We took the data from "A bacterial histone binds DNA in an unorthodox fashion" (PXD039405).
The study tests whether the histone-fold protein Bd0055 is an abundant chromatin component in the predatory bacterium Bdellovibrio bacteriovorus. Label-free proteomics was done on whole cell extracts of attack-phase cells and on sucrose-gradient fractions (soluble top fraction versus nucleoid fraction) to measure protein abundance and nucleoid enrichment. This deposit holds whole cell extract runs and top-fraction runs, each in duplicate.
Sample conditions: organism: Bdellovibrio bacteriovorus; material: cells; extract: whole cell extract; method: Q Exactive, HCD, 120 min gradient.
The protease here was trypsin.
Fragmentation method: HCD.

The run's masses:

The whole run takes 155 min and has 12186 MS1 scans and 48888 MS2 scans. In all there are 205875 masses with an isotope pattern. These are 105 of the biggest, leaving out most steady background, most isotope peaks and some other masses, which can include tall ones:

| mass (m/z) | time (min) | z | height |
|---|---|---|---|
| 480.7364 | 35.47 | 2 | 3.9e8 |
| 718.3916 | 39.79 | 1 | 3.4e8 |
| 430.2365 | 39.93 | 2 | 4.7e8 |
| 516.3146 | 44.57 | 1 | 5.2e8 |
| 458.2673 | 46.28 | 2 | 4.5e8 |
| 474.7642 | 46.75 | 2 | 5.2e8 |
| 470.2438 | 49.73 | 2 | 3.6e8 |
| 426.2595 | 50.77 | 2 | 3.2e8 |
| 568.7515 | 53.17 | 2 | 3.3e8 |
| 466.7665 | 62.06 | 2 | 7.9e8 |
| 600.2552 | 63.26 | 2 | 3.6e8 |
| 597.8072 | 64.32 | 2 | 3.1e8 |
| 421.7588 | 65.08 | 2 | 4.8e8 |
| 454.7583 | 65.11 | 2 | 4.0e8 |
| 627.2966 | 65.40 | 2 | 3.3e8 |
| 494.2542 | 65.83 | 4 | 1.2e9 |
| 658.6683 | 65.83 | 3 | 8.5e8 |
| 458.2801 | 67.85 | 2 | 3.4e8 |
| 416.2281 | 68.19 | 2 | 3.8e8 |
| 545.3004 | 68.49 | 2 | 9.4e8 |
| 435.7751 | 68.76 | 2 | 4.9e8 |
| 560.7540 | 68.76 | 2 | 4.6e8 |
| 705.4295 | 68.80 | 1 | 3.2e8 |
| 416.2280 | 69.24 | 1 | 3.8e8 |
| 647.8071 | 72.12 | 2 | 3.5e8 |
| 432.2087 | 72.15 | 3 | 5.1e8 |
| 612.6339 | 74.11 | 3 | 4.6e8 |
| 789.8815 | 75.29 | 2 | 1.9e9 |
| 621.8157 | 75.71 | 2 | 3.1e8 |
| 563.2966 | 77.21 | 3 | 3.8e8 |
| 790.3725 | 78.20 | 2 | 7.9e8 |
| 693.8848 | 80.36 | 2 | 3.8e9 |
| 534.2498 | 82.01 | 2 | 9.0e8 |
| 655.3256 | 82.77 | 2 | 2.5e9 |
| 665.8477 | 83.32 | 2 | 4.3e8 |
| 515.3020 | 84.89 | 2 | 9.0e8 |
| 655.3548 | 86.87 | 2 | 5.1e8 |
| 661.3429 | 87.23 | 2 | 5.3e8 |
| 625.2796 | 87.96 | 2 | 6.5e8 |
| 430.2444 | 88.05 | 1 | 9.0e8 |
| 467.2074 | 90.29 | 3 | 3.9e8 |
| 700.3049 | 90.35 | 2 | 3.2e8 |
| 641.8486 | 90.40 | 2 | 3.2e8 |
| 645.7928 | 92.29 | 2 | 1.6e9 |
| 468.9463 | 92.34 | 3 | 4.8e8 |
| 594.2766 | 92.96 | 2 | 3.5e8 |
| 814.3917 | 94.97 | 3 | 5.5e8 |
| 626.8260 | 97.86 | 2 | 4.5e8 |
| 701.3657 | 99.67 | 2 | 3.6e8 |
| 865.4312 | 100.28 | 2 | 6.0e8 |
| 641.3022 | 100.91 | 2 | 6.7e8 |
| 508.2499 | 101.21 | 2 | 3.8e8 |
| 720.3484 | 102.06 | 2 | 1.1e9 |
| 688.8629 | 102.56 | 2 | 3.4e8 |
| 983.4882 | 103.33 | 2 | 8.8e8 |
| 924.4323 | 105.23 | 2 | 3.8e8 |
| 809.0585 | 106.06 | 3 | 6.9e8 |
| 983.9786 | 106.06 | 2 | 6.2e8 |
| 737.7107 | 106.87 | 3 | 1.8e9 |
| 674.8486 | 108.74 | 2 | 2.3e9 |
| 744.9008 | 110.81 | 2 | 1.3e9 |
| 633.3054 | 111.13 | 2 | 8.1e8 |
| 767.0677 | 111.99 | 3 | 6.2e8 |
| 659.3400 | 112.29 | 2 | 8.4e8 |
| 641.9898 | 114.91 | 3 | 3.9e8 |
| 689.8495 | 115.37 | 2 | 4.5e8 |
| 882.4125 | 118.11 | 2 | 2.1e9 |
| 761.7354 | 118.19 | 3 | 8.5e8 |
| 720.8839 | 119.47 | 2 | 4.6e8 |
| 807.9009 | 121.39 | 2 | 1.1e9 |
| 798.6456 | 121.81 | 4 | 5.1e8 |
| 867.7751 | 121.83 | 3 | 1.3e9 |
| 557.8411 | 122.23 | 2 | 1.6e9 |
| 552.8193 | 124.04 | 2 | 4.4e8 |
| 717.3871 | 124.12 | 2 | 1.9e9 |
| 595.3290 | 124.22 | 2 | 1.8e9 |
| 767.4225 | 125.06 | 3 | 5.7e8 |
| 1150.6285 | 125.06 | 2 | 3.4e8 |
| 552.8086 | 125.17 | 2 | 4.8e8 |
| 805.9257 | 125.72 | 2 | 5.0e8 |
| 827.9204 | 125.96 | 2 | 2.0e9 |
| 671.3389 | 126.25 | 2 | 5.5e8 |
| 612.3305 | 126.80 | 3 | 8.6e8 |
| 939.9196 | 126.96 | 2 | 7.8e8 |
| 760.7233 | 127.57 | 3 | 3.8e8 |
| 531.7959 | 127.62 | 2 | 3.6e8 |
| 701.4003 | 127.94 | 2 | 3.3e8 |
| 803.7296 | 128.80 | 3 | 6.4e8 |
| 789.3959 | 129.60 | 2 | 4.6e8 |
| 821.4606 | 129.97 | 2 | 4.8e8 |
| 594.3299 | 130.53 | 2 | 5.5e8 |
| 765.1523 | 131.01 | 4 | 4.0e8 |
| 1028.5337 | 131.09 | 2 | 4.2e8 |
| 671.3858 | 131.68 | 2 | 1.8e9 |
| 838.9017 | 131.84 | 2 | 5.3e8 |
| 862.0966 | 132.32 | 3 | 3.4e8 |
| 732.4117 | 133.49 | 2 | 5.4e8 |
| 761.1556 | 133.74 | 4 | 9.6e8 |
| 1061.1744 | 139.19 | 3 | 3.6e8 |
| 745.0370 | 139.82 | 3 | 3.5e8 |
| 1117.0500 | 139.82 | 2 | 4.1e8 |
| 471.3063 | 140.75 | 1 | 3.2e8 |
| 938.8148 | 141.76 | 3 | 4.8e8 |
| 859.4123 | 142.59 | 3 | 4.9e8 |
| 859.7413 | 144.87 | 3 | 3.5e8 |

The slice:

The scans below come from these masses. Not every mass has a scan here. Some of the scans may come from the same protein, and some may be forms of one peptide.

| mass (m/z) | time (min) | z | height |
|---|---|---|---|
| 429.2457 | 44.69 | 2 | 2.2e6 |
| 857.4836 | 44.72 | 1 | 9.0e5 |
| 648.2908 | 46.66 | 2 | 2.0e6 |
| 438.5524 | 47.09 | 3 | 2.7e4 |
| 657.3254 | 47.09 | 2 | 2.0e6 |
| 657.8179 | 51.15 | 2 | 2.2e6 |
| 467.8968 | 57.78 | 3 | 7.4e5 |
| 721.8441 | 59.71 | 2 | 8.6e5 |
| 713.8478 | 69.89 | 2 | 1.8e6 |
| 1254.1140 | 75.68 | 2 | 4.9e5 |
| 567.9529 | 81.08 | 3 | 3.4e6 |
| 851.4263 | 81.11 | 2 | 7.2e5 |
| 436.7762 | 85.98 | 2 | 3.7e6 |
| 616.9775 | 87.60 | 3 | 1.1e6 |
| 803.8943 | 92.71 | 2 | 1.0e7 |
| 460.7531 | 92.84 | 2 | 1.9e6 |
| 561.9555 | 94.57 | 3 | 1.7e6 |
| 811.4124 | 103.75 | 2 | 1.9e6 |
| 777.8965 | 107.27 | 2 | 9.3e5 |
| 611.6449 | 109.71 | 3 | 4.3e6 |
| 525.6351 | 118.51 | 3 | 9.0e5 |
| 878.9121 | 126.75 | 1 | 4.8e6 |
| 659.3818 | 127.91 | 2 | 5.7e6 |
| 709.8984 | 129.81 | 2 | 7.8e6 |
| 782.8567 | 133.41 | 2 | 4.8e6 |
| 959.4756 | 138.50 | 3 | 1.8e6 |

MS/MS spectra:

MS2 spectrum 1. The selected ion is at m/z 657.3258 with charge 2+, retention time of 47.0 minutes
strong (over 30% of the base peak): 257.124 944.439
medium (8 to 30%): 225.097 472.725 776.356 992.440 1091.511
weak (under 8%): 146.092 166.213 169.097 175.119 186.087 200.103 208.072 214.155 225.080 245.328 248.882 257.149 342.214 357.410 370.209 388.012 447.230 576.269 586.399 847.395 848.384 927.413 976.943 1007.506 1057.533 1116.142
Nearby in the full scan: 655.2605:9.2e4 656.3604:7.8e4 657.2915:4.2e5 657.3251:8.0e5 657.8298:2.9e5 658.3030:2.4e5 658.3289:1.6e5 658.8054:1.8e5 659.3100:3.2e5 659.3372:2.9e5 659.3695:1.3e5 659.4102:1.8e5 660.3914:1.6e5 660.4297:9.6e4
Assignment: AGQLPAAEENGTR
Confidence: 99%
From: Metallo-beta-lactamase superfamily protein (Bd1301, Q6MNF6)
Peak annotations: 944.439: y9; 257.124: b3; 472.725: y9++; 776.356: y7; 847.395: y8; 1057.533: y10; 186.087: internal GQ; 370.209: b4; 927.413: y9-NH3; 447.230: y4; 576.269: y5; 342.214: a4; 175.119: y1; 169.097: internal PA

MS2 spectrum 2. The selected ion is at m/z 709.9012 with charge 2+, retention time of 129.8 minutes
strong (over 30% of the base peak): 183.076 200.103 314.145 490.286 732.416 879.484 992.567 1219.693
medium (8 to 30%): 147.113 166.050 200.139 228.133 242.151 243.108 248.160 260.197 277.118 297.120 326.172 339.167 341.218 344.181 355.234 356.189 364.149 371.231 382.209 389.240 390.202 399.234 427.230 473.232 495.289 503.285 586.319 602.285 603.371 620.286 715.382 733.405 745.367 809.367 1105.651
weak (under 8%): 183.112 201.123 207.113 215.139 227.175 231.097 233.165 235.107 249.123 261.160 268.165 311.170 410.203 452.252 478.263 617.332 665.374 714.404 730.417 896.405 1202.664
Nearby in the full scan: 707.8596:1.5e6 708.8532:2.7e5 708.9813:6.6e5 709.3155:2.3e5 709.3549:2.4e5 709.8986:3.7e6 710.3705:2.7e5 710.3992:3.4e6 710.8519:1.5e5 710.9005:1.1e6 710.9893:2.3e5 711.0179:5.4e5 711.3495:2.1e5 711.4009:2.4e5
Assignment: AQNLLFEITELK
Confidence: 99%
From: Predicted exonuclease of the beta-lactamase family (Bd2036, Q6MLH4)
Peak annotations: 879.484: y7; 200.103: b2; 992.567: y8; 314.145: b3; 183.076: b2-NH3; 1219.693: y10; 490.286: y4; 732.416: y6; 603.371: y5; 427.230: b4; 200.139: internal NL-CO; 1105.651: y9; 260.197: y2; 297.120: b3-NH3; 390.202: internal LFE; 399.234: a4; 341.218: internal NLL; 228.133: internal NL; 389.240: y3; 277.118: internal FE; 147.113: y1; 344.181: internal EIT; 243.108: internal QN; 371.231: y3-H2O; 715.382: y6-NH3; 326.172: internal EIT-H2O; 503.285: internal LLFE; 231.097: internal TE; 1202.664: y10-NH3; 215.139: internal IT; 410.203: b4-NH3; 233.165: internal LF-CO; 227.175: internal LL; 665.374: y11-H2O++; 714.404: y6-H2O; 249.123: internal FE-CO; 261.160: internal LF

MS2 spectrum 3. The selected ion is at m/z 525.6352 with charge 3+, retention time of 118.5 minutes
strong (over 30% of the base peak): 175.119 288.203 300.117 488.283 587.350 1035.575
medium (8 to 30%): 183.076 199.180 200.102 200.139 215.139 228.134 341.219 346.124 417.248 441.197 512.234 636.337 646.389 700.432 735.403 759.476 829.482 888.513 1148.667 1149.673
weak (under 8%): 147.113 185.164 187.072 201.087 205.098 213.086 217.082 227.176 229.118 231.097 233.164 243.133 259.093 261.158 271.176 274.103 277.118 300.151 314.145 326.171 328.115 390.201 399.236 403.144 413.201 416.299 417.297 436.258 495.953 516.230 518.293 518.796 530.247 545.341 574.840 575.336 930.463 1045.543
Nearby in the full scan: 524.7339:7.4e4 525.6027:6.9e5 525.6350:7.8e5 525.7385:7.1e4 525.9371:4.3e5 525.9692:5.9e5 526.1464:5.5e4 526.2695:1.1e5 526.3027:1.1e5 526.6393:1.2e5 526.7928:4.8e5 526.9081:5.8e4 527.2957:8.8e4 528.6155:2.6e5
Against scan 2, this peptide measures about 156.10 Da heavier. The peaks in common include scan 2's b2 and b3. Moved by the same mass: scan 2's y2 to 416.299 (y3 here), y3 to 545.341 (y4 here), y4 to 646.389 (y5 here), y5 to 759.476 (y6 here), y6 to 888.513 (y7 here).
Assignment: AQNLLFEITELKR
Confidence: 98%
From: Predicted exonuclease of the beta-lactamase family (Bd2036, Q6MLH4)
Peak annotations: 1035.575: y8; 175.119: y1; 646.389: y5; 888.513: y7; 200.139: y3-NH3++; 759.476: y6; 200.102: b2; 1149.673: y9 isotope; 1148.667: y9; 183.076: b2-NH3; 341.219: internal NLL; 314.145: b3; 575.336: y9++ isotope; 545.341: y4; 574.840: y9++; 518.293: y8++; 416.299: y3; 390.201: internal LFE
Probably co-isolated: ETIDASEELVAEIR [z=3] - 231.097: b2; 288.203: y2; 417.248: y3; 488.283: y4; 530.247: b5; 587.350: y5; 700.432: y6; 829.482: y7

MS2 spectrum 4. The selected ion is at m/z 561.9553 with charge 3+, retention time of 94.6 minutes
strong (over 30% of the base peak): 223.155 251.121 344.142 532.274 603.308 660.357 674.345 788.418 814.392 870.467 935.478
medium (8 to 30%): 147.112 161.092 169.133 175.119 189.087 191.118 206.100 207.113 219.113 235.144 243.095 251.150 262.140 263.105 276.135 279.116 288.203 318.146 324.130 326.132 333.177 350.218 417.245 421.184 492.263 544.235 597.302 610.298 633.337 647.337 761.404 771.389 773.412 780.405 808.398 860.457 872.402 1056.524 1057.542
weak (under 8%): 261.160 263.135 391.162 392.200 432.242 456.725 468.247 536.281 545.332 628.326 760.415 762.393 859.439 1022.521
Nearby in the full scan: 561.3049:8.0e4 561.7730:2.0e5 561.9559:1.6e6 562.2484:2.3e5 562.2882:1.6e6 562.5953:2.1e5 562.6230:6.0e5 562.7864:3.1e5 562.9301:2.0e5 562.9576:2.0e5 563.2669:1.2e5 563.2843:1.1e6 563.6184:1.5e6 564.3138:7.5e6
Assignment: MFLVHGEPVAADELR
Confidence: 99%
From: Predicted exonuclease of the beta-lactamase family (Bd2036, Q6MLH4)
Peak annotations: 674.345: y6; 603.308: y5; 251.121: a2; 870.467: y8; 532.274: y4; 814.392: b7; 1056.524: y10; 417.245: y3; 288.203: y2; 175.119: y1; 597.302: y11++; 773.412: y7; 324.130: internal HGE; 279.116: b2; 350.218: internal LVH; 421.184: internal HGEP; 392.200: b3; 628.326: b5

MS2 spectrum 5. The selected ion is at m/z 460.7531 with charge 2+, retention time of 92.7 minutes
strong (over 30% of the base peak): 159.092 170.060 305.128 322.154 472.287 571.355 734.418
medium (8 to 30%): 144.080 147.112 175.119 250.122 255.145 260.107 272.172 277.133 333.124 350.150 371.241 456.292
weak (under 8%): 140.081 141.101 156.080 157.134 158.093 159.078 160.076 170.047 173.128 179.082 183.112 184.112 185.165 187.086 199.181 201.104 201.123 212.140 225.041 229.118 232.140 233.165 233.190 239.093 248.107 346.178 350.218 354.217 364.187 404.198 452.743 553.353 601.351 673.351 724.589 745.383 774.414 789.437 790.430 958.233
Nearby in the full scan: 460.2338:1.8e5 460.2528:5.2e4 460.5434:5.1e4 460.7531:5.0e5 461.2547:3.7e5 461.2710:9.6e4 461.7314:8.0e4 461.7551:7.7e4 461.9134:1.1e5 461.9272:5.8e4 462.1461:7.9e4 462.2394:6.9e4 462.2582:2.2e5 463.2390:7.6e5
Assignment: WYVTVPR
Confidence: 99%
From: Predicted exonuclease of the beta-lactamase family (Bd2036, Q6MLH4)
Peak annotations: 571.355: y5; 734.418: y6; 472.287: y4; 159.092: Imm-W; 322.154: a2; 255.145: y2-NH3; 272.172: y2; 175.119: y1; 371.241: y3; 350.150: b2; 173.128: internal VT-CO; 201.123: internal VT; 183.112: internal VT-H2O; 364.187: internal YVT; 158.093: y1-NH3; 346.178: internal YVT-H2O; 354.217: y3-NH3

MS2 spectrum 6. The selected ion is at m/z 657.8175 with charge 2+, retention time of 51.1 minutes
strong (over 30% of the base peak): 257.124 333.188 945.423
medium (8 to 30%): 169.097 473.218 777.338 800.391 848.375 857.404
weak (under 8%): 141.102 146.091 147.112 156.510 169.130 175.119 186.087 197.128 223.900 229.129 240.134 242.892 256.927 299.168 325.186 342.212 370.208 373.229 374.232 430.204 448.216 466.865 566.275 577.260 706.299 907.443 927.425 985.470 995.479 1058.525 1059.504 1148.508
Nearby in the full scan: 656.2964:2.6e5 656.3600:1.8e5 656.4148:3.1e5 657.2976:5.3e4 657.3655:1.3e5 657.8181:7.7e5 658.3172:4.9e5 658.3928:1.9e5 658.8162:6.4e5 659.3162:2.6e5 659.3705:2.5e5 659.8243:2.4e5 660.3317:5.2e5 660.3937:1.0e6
Compared with scan 1, this peptide measures about 0.98 Da heavier. Shared peaks include that scan's b3, b4 and y1. Shifted by that mass: that scan's y4 to 448.216, y5 to 577.260, y7 to 777.338, y8 to 848.375, y9 to 945.423.
Assignment: AGQLPAAEEN[Deamidated]GTR
Confidence: 99%
From: Metallo-beta-lactamase superfamily protein (Bd1301, Q6MNF6)
Peak annotations: 945.423: y9; 257.124: b3; 333.188: y3; 169.097: internal PA; 473.218: y9++; 848.375: y8; 777.338: y7; 448.216: y4; 141.102: internal PA-CO; 1058.525: y10; 186.087: internal GQ; 342.212: a4; 577.260: y5; 430.204: y4-H2O; 370.208: b4; 927.425: y9-H2O; 175.119: y1; 706.299: y6; 240.134: internal PAA; 229.129: a3

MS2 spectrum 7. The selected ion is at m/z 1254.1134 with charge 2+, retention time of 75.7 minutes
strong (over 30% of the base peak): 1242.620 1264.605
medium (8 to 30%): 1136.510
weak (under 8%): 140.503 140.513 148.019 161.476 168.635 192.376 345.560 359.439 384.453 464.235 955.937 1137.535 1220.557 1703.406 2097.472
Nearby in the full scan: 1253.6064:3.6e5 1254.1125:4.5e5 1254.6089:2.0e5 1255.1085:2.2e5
Assignment: not identified

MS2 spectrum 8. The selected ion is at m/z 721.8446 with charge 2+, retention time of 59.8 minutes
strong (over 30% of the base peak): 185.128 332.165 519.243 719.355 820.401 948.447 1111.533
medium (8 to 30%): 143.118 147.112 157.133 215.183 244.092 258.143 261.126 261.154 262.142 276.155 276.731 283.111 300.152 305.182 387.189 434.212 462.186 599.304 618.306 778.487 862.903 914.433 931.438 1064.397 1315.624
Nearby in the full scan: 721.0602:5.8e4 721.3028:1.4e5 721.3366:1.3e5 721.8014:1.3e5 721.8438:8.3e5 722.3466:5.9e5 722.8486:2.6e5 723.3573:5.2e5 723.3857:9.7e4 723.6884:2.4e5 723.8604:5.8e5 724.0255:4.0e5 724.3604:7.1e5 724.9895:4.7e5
Assignment: ALM[Oxidation]YQTTVNEEK
Confidence: 99%
From: Metallo-beta-lactamase superfamily protein (Bd1301, Q6MNF6)
Peak annotations: 820.401: y7; 1111.533: y9; 519.243: y4; 185.128: b2; 719.355: y6; 332.165: b3; 147.112: y1; 931.438: y8-NH3; 157.133: a2; 261.126: internal LM[Oxidation]; 276.155: y2; 618.306: y5; 258.143: y2-H2O; 387.189: y3-H2O; 244.092: internal NE

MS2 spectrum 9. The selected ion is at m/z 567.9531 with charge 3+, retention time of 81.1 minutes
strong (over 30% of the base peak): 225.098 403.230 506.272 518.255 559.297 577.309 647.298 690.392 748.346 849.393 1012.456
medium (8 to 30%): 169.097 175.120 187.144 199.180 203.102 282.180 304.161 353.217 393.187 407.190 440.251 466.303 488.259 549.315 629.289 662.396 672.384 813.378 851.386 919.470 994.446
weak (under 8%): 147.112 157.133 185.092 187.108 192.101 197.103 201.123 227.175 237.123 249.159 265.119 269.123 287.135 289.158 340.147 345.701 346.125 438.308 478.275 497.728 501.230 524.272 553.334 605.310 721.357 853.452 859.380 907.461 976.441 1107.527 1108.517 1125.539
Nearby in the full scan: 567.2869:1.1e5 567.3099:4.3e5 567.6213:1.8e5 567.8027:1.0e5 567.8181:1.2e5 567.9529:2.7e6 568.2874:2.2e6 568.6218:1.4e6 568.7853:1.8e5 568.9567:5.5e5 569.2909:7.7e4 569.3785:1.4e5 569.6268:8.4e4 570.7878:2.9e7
Assignment: HSPALALYTTEDVER
Confidence: 99%
From: Predicted exonuclease of the beta-lactamase family (Bd2036, Q6MLH4)
Peak annotations: 849.393: y7; 577.309: b6; 748.346: y6; 690.392: b7; 1012.456: y8; 647.298: y5; 559.297: b6-H2O; 225.098: b2; 518.255: y4; 403.230: y3; 506.272: b5; 672.384: b7-H2O; 175.120: y1; 353.217: internal PALA; 994.446: y8-H2O; 393.187: b4; 662.396: a7; 282.180: internal PAL; 169.097: internal PA; 488.259: b5-H2O; 629.289: y5-H2O; 203.102: internal TT; 304.161: y2; 549.315: a6; 466.303: internal PALAL; 237.123: internal YT-CO; 289.158: b6++; 1107.527: y9-H2O; 853.452: b8; 265.119: internal YT; 497.728: y8-H2O++; 287.135: y2-NH3; 185.092: internal SP; 345.701: b7++; 346.125: internal TED; 478.275: a5; 197.103: a2; 1125.539: y9; 1108.517: y9-NH3; 501.230: y4-NH3

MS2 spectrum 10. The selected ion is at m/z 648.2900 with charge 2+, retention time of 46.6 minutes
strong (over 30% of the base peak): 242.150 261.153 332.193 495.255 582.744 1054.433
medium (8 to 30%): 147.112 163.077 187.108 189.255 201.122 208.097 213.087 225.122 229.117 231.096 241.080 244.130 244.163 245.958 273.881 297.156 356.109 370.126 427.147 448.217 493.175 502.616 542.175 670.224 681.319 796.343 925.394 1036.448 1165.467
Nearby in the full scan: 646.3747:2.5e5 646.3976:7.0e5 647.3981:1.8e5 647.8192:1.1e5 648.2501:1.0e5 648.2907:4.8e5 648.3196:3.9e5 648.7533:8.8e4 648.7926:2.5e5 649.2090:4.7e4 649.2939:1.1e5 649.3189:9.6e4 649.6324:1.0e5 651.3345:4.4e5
Assignment: IQEEDADYANK
Confidence: 99%
From: Predicted exonuclease of the beta-lactamase family (Bd2036, Q6MLH4)
Peak annotations: 1054.433: y9; 495.255: y4; 242.150: b2; 582.744: y10-H2O++; 332.193: y3; 261.153: y2; 796.343: y7; 681.319: y6; 1165.467: y10-NH3; 925.394: y8; 225.122: b2-NH3; 147.112: y1; 244.130: y2-NH3

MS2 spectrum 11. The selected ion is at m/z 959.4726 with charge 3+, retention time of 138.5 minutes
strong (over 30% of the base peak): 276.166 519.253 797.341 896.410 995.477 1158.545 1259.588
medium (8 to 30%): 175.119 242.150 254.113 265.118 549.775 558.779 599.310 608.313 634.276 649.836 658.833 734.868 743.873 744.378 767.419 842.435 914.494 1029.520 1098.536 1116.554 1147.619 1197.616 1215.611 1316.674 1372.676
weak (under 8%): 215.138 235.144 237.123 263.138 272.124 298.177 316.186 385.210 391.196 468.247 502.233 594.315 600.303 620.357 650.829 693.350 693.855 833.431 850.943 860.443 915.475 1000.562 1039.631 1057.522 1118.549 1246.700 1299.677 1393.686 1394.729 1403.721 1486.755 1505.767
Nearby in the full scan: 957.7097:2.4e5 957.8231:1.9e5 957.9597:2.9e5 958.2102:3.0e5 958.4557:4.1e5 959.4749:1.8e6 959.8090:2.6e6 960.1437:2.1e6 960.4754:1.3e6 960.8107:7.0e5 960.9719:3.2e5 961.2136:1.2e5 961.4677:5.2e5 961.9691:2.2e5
Assignment: LQIQHFFDSVTSTLTYVVYDQDTR
Confidence: 99%
From: Metallo-beta-lactamase superfamily protein (Bd1301, Q6MNF6)
Peak annotations: 896.410: y7; 797.341: y6; 995.477: y8; 1259.588: y10; 276.166: y2; 1158.545: y9; 519.253: y4; 634.276: y5; 1215.611: b10; 1116.554: b9; 242.150: b2; 658.833: b11++; 1029.520: b8; 1197.616: b10-H2O; 744.378: b13-H2O++ isotope; 1316.674: b11; 1098.536: b9-H2O; 1372.676: y11; 549.775: b9-H2O++; 175.119: y1; 767.419: b6; 914.494: b7; 608.313: b10++; 743.873: b13-H2O++; 599.310: b10-H2O++; 649.836: b11-H2O++; 558.779: b9++; 265.118: internal TY; 1403.721: b12; 693.855: b12-H2O++ isotope; 502.233: y4-NH3; 298.177: internal TLT-H2O; 235.144: internal YV-CO; 1486.755: b13-H2O; 237.123: internal TY-CO; 850.943: b15-H2O++; 391.196: y3; 693.350: b12-H2O++; 263.138: internal YV; 215.138: internal TL; 620.357: b5; 316.186: internal TLT

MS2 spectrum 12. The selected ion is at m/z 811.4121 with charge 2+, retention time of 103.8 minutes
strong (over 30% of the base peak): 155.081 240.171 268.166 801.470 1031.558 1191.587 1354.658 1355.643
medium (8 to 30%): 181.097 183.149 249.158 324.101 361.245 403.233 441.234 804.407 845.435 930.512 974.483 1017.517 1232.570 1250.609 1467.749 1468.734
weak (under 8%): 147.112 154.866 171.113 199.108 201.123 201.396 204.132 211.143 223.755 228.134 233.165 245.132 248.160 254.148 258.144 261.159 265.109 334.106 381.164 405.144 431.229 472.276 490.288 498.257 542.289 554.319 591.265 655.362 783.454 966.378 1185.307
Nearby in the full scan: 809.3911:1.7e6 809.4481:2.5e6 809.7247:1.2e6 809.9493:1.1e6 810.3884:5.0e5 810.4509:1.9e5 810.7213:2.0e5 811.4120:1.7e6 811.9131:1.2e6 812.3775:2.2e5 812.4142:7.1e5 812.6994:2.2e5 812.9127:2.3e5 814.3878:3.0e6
Assignment: GPIYC[Carbamidomethyl]TEPTLELTK
Confidence: 99%
From: Predicted exonuclease of the beta-lactamase family (Bd2036, Q6MLH4)
Peak annotations: 155.081: b2; 1191.587: y10; 801.470: y7; 1354.658: y11; 1031.558: y9; 268.166: b3; 240.171: a3; 930.512: y8; 403.233: a4; 183.149: internal PI-CO; 441.234: internal EPTL; 361.245: y3; 181.097: internal PT-H2O; 324.101: internal YC[Carbamidomethyl]; 1467.749: y12; 147.112: y1; 431.229: b4; 554.319: internal PTLEL; 490.288: y4; 655.362: internal PTLELT; 783.454: y7-H2O; 211.143: internal PI; 248.160: y2; 472.276: y4-H2O; 591.265: b5; 171.113: internal PT-CO; 199.108: internal PT

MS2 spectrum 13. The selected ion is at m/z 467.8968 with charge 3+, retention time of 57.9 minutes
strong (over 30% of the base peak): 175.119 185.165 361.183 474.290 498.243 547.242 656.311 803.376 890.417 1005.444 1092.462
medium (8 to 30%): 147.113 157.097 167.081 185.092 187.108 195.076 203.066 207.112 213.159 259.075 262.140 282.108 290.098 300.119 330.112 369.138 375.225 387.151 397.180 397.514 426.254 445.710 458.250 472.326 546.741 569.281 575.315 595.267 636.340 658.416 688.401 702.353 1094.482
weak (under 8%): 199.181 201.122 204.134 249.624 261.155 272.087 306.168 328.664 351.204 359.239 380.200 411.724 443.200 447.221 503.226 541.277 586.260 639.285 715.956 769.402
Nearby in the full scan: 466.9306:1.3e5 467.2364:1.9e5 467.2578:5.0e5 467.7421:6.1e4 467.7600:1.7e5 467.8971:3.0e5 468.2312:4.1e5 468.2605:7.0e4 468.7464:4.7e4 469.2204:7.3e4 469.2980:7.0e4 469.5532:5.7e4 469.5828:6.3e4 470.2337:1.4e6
Assignment: VIPSDSFSAHADR
Confidence: 99%
From: Predicted exonuclease of the beta-lactamase family (Bd2036, Q6MLH4)
Peak annotations: 185.165: a2; 656.311: y6; 1092.462: y10; 175.119: y1; 1005.444: y9; 498.243: y4; 803.376: y7; 890.417: y8; 361.183: y3; 397.514: y11+++ isotope; 157.097: internal PS-CO; 213.159: b2; 569.281: y5; 595.267: y11++; 167.081: internal PS-H2O; 397.180: y11+++; 546.741: y10++; 300.119: internal PSD; 203.066: internal SD; 185.092: internal PS; 290.098: internal SDS; 387.151: internal PSDS; 282.108: internal PSD-H2O; 445.710: y8++; 249.624: y4++; 503.226: y9++; 639.285: y6-NH3; 586.260: y11-H2O++; 328.664: y6++; 272.087: internal SDS-H2O

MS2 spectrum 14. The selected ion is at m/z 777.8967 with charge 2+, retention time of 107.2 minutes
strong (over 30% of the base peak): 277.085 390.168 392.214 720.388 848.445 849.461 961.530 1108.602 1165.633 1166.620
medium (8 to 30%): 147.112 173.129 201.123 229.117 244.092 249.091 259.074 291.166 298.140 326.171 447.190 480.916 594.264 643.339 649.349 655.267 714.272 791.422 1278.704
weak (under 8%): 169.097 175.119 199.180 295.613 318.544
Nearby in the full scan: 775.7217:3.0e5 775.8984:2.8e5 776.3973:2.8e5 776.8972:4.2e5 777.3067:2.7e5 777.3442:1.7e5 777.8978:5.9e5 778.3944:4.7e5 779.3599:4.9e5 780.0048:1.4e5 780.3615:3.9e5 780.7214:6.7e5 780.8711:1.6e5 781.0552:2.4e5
Assignment: M[Oxidation]EIGFLGAAGTVTGSK
Confidence: 99%
From: Predicted exonuclease of the beta-lactamase family (Bd2036, Q6MLH4)
Peak annotations: 848.445: y10; 390.168: b3; 277.085: b2; 961.530: y11; 720.388: y8; 392.214: y4; 1108.602: y12; 249.091: a2; 326.171: b3-CH4SO; 791.422: y9; 649.349: y7; 291.166: y3; 1278.704: y14; 259.074: b2-H2O; 447.190: b4; 201.123: internal TV; 594.264: b5; 173.129: internal TV-CO; 147.112: y1

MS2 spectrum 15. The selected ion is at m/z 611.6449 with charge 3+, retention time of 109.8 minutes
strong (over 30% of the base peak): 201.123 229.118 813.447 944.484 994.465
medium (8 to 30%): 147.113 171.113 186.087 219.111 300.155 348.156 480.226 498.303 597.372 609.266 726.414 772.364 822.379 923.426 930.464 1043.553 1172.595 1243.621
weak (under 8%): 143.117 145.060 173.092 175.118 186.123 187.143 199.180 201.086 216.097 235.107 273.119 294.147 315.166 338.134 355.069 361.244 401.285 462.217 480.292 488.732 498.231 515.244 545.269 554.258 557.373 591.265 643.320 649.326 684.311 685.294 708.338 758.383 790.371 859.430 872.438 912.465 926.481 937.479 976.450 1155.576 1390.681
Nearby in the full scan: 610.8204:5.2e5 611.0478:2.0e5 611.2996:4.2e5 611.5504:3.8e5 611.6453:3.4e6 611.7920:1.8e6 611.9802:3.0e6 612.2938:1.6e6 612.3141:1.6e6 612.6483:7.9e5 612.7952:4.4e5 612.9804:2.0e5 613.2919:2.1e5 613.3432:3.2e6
Assignment: LGSGQFAEVMSEVHTIK
Confidence: 99%
From: Predicted exonuclease of the beta-lactamase family (Bd2036, Q6MLH4)
Peak annotations: 813.447: y7; 944.484: y8; 1043.553: y9; 498.303: y4; 1172.595: y10; 300.155: internal AEV; 147.113: y1; 171.113: b2; 597.372: y5; 772.364: b8-H2O; 726.414: y6; 348.156: internal FAE; 361.244: y3; 790.371: b8; 273.119: internal SGQ; 926.481: y8-H2O; 480.292: y4-H2O; 315.166: b4; 143.117: a2; 1155.576: y10-NH3; 643.320: b7-H2O

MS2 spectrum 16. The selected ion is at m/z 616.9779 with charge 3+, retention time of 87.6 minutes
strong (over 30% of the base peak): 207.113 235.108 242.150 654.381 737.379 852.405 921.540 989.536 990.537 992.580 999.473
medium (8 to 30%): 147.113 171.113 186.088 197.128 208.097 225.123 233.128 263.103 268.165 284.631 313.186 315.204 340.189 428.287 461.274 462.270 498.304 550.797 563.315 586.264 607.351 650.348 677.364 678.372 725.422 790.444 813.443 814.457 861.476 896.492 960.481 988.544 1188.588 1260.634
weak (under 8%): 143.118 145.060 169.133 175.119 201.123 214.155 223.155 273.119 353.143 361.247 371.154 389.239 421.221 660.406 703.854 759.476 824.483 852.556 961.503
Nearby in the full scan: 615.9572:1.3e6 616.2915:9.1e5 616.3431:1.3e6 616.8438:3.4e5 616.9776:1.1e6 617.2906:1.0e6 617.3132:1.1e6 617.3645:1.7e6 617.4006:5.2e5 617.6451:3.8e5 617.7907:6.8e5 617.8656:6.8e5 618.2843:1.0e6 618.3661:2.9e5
Relative to scan 15, this peptide measures about 16.00 Da heavier. Recurring here: scan 15's b2, y1, y3, y4 and y7. Moved by the same mass: that scan's y8 to 960.481, y10 to 1188.588.
Assignment: LGSGQFAEVM[Oxidation]SEVHTIK
Confidence: 90%
From: Predicted exonuclease of the beta-lactamase family (Bd2036, Q6MLH4)
Peak annotations: 813.443: y7; 147.113: y1; 171.113: b2; 960.481: y8; 498.304: y4; 1188.588: y10; 143.118: a2; 361.247: y3; 703.854: y12++
Probably co-isolated: HITSM[Oxidation]PYFDGYQLEK [z=3] - 389.239: y3; 586.264: b5; 737.379: y6; 852.405: y7; 999.473: y8

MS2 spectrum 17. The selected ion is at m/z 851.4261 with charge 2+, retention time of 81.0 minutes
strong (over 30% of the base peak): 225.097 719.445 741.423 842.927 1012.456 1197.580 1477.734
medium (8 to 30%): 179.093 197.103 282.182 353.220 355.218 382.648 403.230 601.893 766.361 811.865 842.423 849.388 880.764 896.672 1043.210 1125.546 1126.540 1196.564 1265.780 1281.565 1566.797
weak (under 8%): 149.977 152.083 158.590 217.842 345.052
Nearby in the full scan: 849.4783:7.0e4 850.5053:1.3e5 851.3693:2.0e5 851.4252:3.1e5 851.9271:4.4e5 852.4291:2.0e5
The same neutral mass as scan 9, in a different charge state and at about the same time. Recurring here: that scan's b2, y3, y7, y8 and y9.
Assignment: HSPALALYTTEDVER
Confidence: 90%
From: Predicted exonuclease of the beta-lactamase family (Bd2036, Q6MLH4)
Peak annotations: 1477.734: y13; 225.097: b2; 1012.456: y8; 842.927: prec-NH3++; 197.103: a2; 842.423: prec-H2O++; 1126.540: y9 isotope; 1125.546: y9; 1196.564: y10; 849.388: y7; 403.230: y3; 282.182: internal PAL

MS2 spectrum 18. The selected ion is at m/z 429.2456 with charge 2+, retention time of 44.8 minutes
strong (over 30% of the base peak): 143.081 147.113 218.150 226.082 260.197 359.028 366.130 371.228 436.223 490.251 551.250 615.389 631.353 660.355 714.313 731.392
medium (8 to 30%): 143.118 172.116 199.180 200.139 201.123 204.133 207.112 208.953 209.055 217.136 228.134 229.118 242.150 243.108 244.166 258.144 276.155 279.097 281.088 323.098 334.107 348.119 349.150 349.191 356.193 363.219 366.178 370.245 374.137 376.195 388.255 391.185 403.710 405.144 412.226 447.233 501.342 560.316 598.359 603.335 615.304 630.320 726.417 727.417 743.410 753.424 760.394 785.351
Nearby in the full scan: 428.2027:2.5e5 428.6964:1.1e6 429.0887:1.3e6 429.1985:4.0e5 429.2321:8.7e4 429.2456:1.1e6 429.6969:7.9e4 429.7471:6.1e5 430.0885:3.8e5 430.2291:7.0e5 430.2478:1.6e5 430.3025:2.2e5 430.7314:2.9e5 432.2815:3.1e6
Assignment: NQNIQLK
Confidence: 99%
From: Metallo-beta-lactamase superfamily protein (Bd1301, Q6MNF6)
Peak annotations: 147.113: y1; 260.197: y2; 371.228: y3-NH3; 226.082: b2-NH3; 615.389: y5; 501.342: y4; 388.255: y3; 243.108: b2; 356.193: internal QNI; 370.245: y3-H2O; 598.359: y5-NH3; 726.417: y6-NH3
Probably co-isolated: AAYDSMAK [z=2] - 143.081: b2; 218.150: y2; 349.191: y3; 436.223: y4; 551.250: y5; 714.313: y6; 785.351: y7

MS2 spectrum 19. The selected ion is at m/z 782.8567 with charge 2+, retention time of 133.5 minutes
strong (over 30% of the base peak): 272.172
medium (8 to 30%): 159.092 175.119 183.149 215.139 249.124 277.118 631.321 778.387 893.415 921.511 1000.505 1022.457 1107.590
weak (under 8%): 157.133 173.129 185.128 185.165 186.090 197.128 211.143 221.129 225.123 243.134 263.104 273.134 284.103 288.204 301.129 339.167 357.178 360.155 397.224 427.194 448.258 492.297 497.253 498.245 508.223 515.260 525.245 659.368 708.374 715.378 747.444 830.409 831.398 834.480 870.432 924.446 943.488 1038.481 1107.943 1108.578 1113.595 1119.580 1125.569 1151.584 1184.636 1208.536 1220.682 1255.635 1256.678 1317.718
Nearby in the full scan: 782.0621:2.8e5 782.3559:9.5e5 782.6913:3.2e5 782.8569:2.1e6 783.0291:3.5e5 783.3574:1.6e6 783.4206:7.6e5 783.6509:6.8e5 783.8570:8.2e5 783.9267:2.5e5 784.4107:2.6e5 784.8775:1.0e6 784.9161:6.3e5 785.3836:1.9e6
Assignment: ELNWEDFPFDPR
Confidence: 99%
From: Predicted exonuclease of the beta-lactamase family (Bd2036, Q6MLH4)
Peak annotations: 272.172: y2; 631.321: y5; 175.119: y1; 215.139: a2; 159.092: Imm-W; 778.387: y6; 893.415: y7; 1022.457: y8; 243.134: b2; 339.167: b3-H2O; 357.178: b3; 273.134: internal NW-CO; 225.123: b2-H2O; 301.129: internal NW; 1208.536: y9; 263.104: internal DF; 360.155: internal DFP; 525.245: b4-H2O

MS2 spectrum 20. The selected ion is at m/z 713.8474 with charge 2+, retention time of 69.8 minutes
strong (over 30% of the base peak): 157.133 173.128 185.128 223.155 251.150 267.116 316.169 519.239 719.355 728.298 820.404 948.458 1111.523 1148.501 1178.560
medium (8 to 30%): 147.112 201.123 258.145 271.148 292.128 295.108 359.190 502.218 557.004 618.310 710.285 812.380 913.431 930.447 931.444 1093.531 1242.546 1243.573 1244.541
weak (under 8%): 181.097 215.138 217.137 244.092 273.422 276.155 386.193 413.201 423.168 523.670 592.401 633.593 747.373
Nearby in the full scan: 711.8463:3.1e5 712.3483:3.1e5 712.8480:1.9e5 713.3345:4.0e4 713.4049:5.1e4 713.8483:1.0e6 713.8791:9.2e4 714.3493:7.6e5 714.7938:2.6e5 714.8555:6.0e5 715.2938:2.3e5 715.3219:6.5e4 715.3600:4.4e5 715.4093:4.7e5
Relative to scan 8, this peptide measures about 15.99 Da lighter. Shared peaks include scan 8's b2, y1, y2, y4, y5, y6, y7 and y9. Moved by the same mass: that scan's b3 to 316.169.
Assignment: ALMYQTTVNEEK
Confidence: 99%
From: Metallo-beta-lactamase superfamily protein (Bd1301, Q6MNF6)
Peak annotations: 820.404: y7; 185.128: b2; 1111.523: y9; 157.133: a2; 267.116: internal MY-CO; 519.239: y4; 948.458: y8; 719.355: y6; 173.128: internal TV-CO; 316.169: b3; 931.444: y8-NH3; 292.128: internal YQ; 618.310: y5; 258.145: y2-H2O; 201.123: internal TV; 930.447: y8-H2O; 502.218: y4-NH3; 147.112: y1; 295.108: internal MY; 244.092: internal NE; 276.155: y2; 423.168: internal MYQ

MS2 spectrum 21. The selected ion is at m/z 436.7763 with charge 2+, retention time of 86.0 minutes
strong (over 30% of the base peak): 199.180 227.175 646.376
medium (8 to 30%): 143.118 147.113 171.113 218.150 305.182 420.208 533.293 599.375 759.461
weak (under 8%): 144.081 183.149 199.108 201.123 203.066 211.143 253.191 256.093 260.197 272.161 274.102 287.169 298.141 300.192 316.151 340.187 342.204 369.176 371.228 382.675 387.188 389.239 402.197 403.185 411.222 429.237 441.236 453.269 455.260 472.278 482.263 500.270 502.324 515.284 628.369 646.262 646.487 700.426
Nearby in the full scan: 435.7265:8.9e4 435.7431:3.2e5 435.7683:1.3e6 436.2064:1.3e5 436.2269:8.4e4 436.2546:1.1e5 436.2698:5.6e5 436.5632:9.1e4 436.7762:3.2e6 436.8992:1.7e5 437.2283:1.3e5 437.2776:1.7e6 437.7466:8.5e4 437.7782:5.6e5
Assignment: IILLDSAK
Confidence: 99%
From: Predicted exonuclease of the beta-lactamase family (Bd2036, Q6MLH4)
Peak annotations: 646.376: y6; 199.180: a2; 227.175: b2; 533.293: y5; 305.182: y3; 420.208: y4; 759.461: y7; 147.113: y1; 218.150: y2; 342.204: internal LLD; 387.188: internal LDSA; 429.237: internal LLDS; 628.369: y6-H2O; 316.151: internal LDS; 402.197: y4-H2O; 256.093: internal DSA-H2O; 274.102: internal DSA; 201.123: y2-NH3; 371.228: y7-H2O++; 298.141: internal LDS-H2O; 203.066: internal DS; 515.284: y5-H2O; 287.169: y3-H2O; 403.185: y4-NH3
Probably co-isolated: GITPLELK [z=2] - 171.113: b2; 260.197: y2; 272.161: b3; 389.239: y3; 502.324: y4; 599.375: y5; 700.426: y6

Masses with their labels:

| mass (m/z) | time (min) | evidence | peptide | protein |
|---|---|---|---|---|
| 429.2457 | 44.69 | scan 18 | NQNIQLK | Metallo-beta-lactamase superfamily protein (Q6MNF6) |
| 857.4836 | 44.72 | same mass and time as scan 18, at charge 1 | NQNIQLK | Metallo-beta-lactamase superfamily protein (Q6MNF6) |
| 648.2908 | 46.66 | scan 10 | IQEEDADYANK | Predicted exonuclease of the beta-lactamase family (Q6MLH4) |
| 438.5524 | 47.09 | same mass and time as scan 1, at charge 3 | AGQLPAAEENGTR | Metallo-beta-lactamase superfamily protein (Q6MNF6) |
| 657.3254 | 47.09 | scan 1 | AGQLPAAEENGTR | Metallo-beta-lactamase superfamily protein (Q6MNF6) |
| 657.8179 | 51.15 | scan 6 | AGQLPAAEEN[Deamidated]GTR | Metallo-beta-lactamase superfamily protein (Q6MNF6) |
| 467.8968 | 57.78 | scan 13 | VIPSDSFSAHADR | Predicted exonuclease of the beta-lactamase family (Q6MLH4) |
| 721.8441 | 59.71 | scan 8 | ALM[Oxidation]YQTTVNEEK | Metallo-beta-lactamase superfamily protein (Q6MNF6) |
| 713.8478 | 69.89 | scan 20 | ALMYQTTVNEEK | Metallo-beta-lactamase superfamily protein (Q6MNF6) |
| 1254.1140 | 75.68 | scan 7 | not assigned | - |
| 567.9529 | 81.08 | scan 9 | HSPALALYTTEDVER | Predicted exonuclease of the beta-lactamase family (Q6MLH4) |
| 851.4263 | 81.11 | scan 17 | HSPALALYTTEDVER | Predicted exonuclease of the beta-lactamase family (Q6MLH4) |
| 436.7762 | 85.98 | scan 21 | IILLDSAK | Predicted exonuclease of the beta-lactamase family (Q6MLH4) |
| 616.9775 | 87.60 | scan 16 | LGSGQFAEVM[Oxidation]SEVHTIK | Predicted exonuclease of the beta-lactamase family (Q6MLH4) |
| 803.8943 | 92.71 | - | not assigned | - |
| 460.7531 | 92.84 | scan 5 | WYVTVPR | Predicted exonuclease of the beta-lactamase family (Q6MLH4) |
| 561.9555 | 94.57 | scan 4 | MFLVHGEPVAADELR | Predicted exonuclease of the beta-lactamase family (Q6MLH4) |
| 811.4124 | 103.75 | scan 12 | GPIYC[Carbamidomethyl]TEPTLELTK | Predicted exonuclease of the beta-lactamase family (Q6MLH4) |
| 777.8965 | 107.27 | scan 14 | M[Oxidation]EIGFLGAAGTVTGSK | Predicted exonuclease of the beta-lactamase family (Q6MLH4) |
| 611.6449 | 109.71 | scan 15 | LGSGQFAEVMSEVHTIK | Predicted exonuclease of the beta-lactamase family (Q6MLH4) |
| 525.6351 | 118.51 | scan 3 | AQNLLFEITELKR | Predicted exonuclease of the beta-lactamase family (Q6MLH4) |
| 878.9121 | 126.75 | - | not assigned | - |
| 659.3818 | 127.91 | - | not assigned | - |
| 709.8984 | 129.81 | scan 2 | AQNLLFEITELK | Predicted exonuclease of the beta-lactamase family (Q6MLH4) |
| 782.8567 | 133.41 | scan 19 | ELNWEDFPFDPR | Predicted exonuclease of the beta-lactamase family (Q6MLH4) |
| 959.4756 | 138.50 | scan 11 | LQIQHFFDSVTSTLTYVVYDQDTR | Metallo-beta-lactamase superfamily protein (Q6MNF6) |

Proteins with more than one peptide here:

- Scans 1, 6, 8, 11, 18 and 20: 4 peptides of Metallo-beta-lactamase superfamily protein (Bd1301, Q6MNF6). These scans cover residues 3-26, 213-231 and 266-278 of its 286 residues.
- Scans 2, 3, 4, 5, 9, 10, 12, 13, 14, 15, 16, 17, 19 and 21: 12 peptides of Predicted exonuclease of the beta-lactamase family (Bd2036, Q6MLH4). These scans cover residues 1-16, 41-52, 80-112, 118-132, 246-258, 291-307, 387-399, 416-430 and 439-445 of its 452 residues.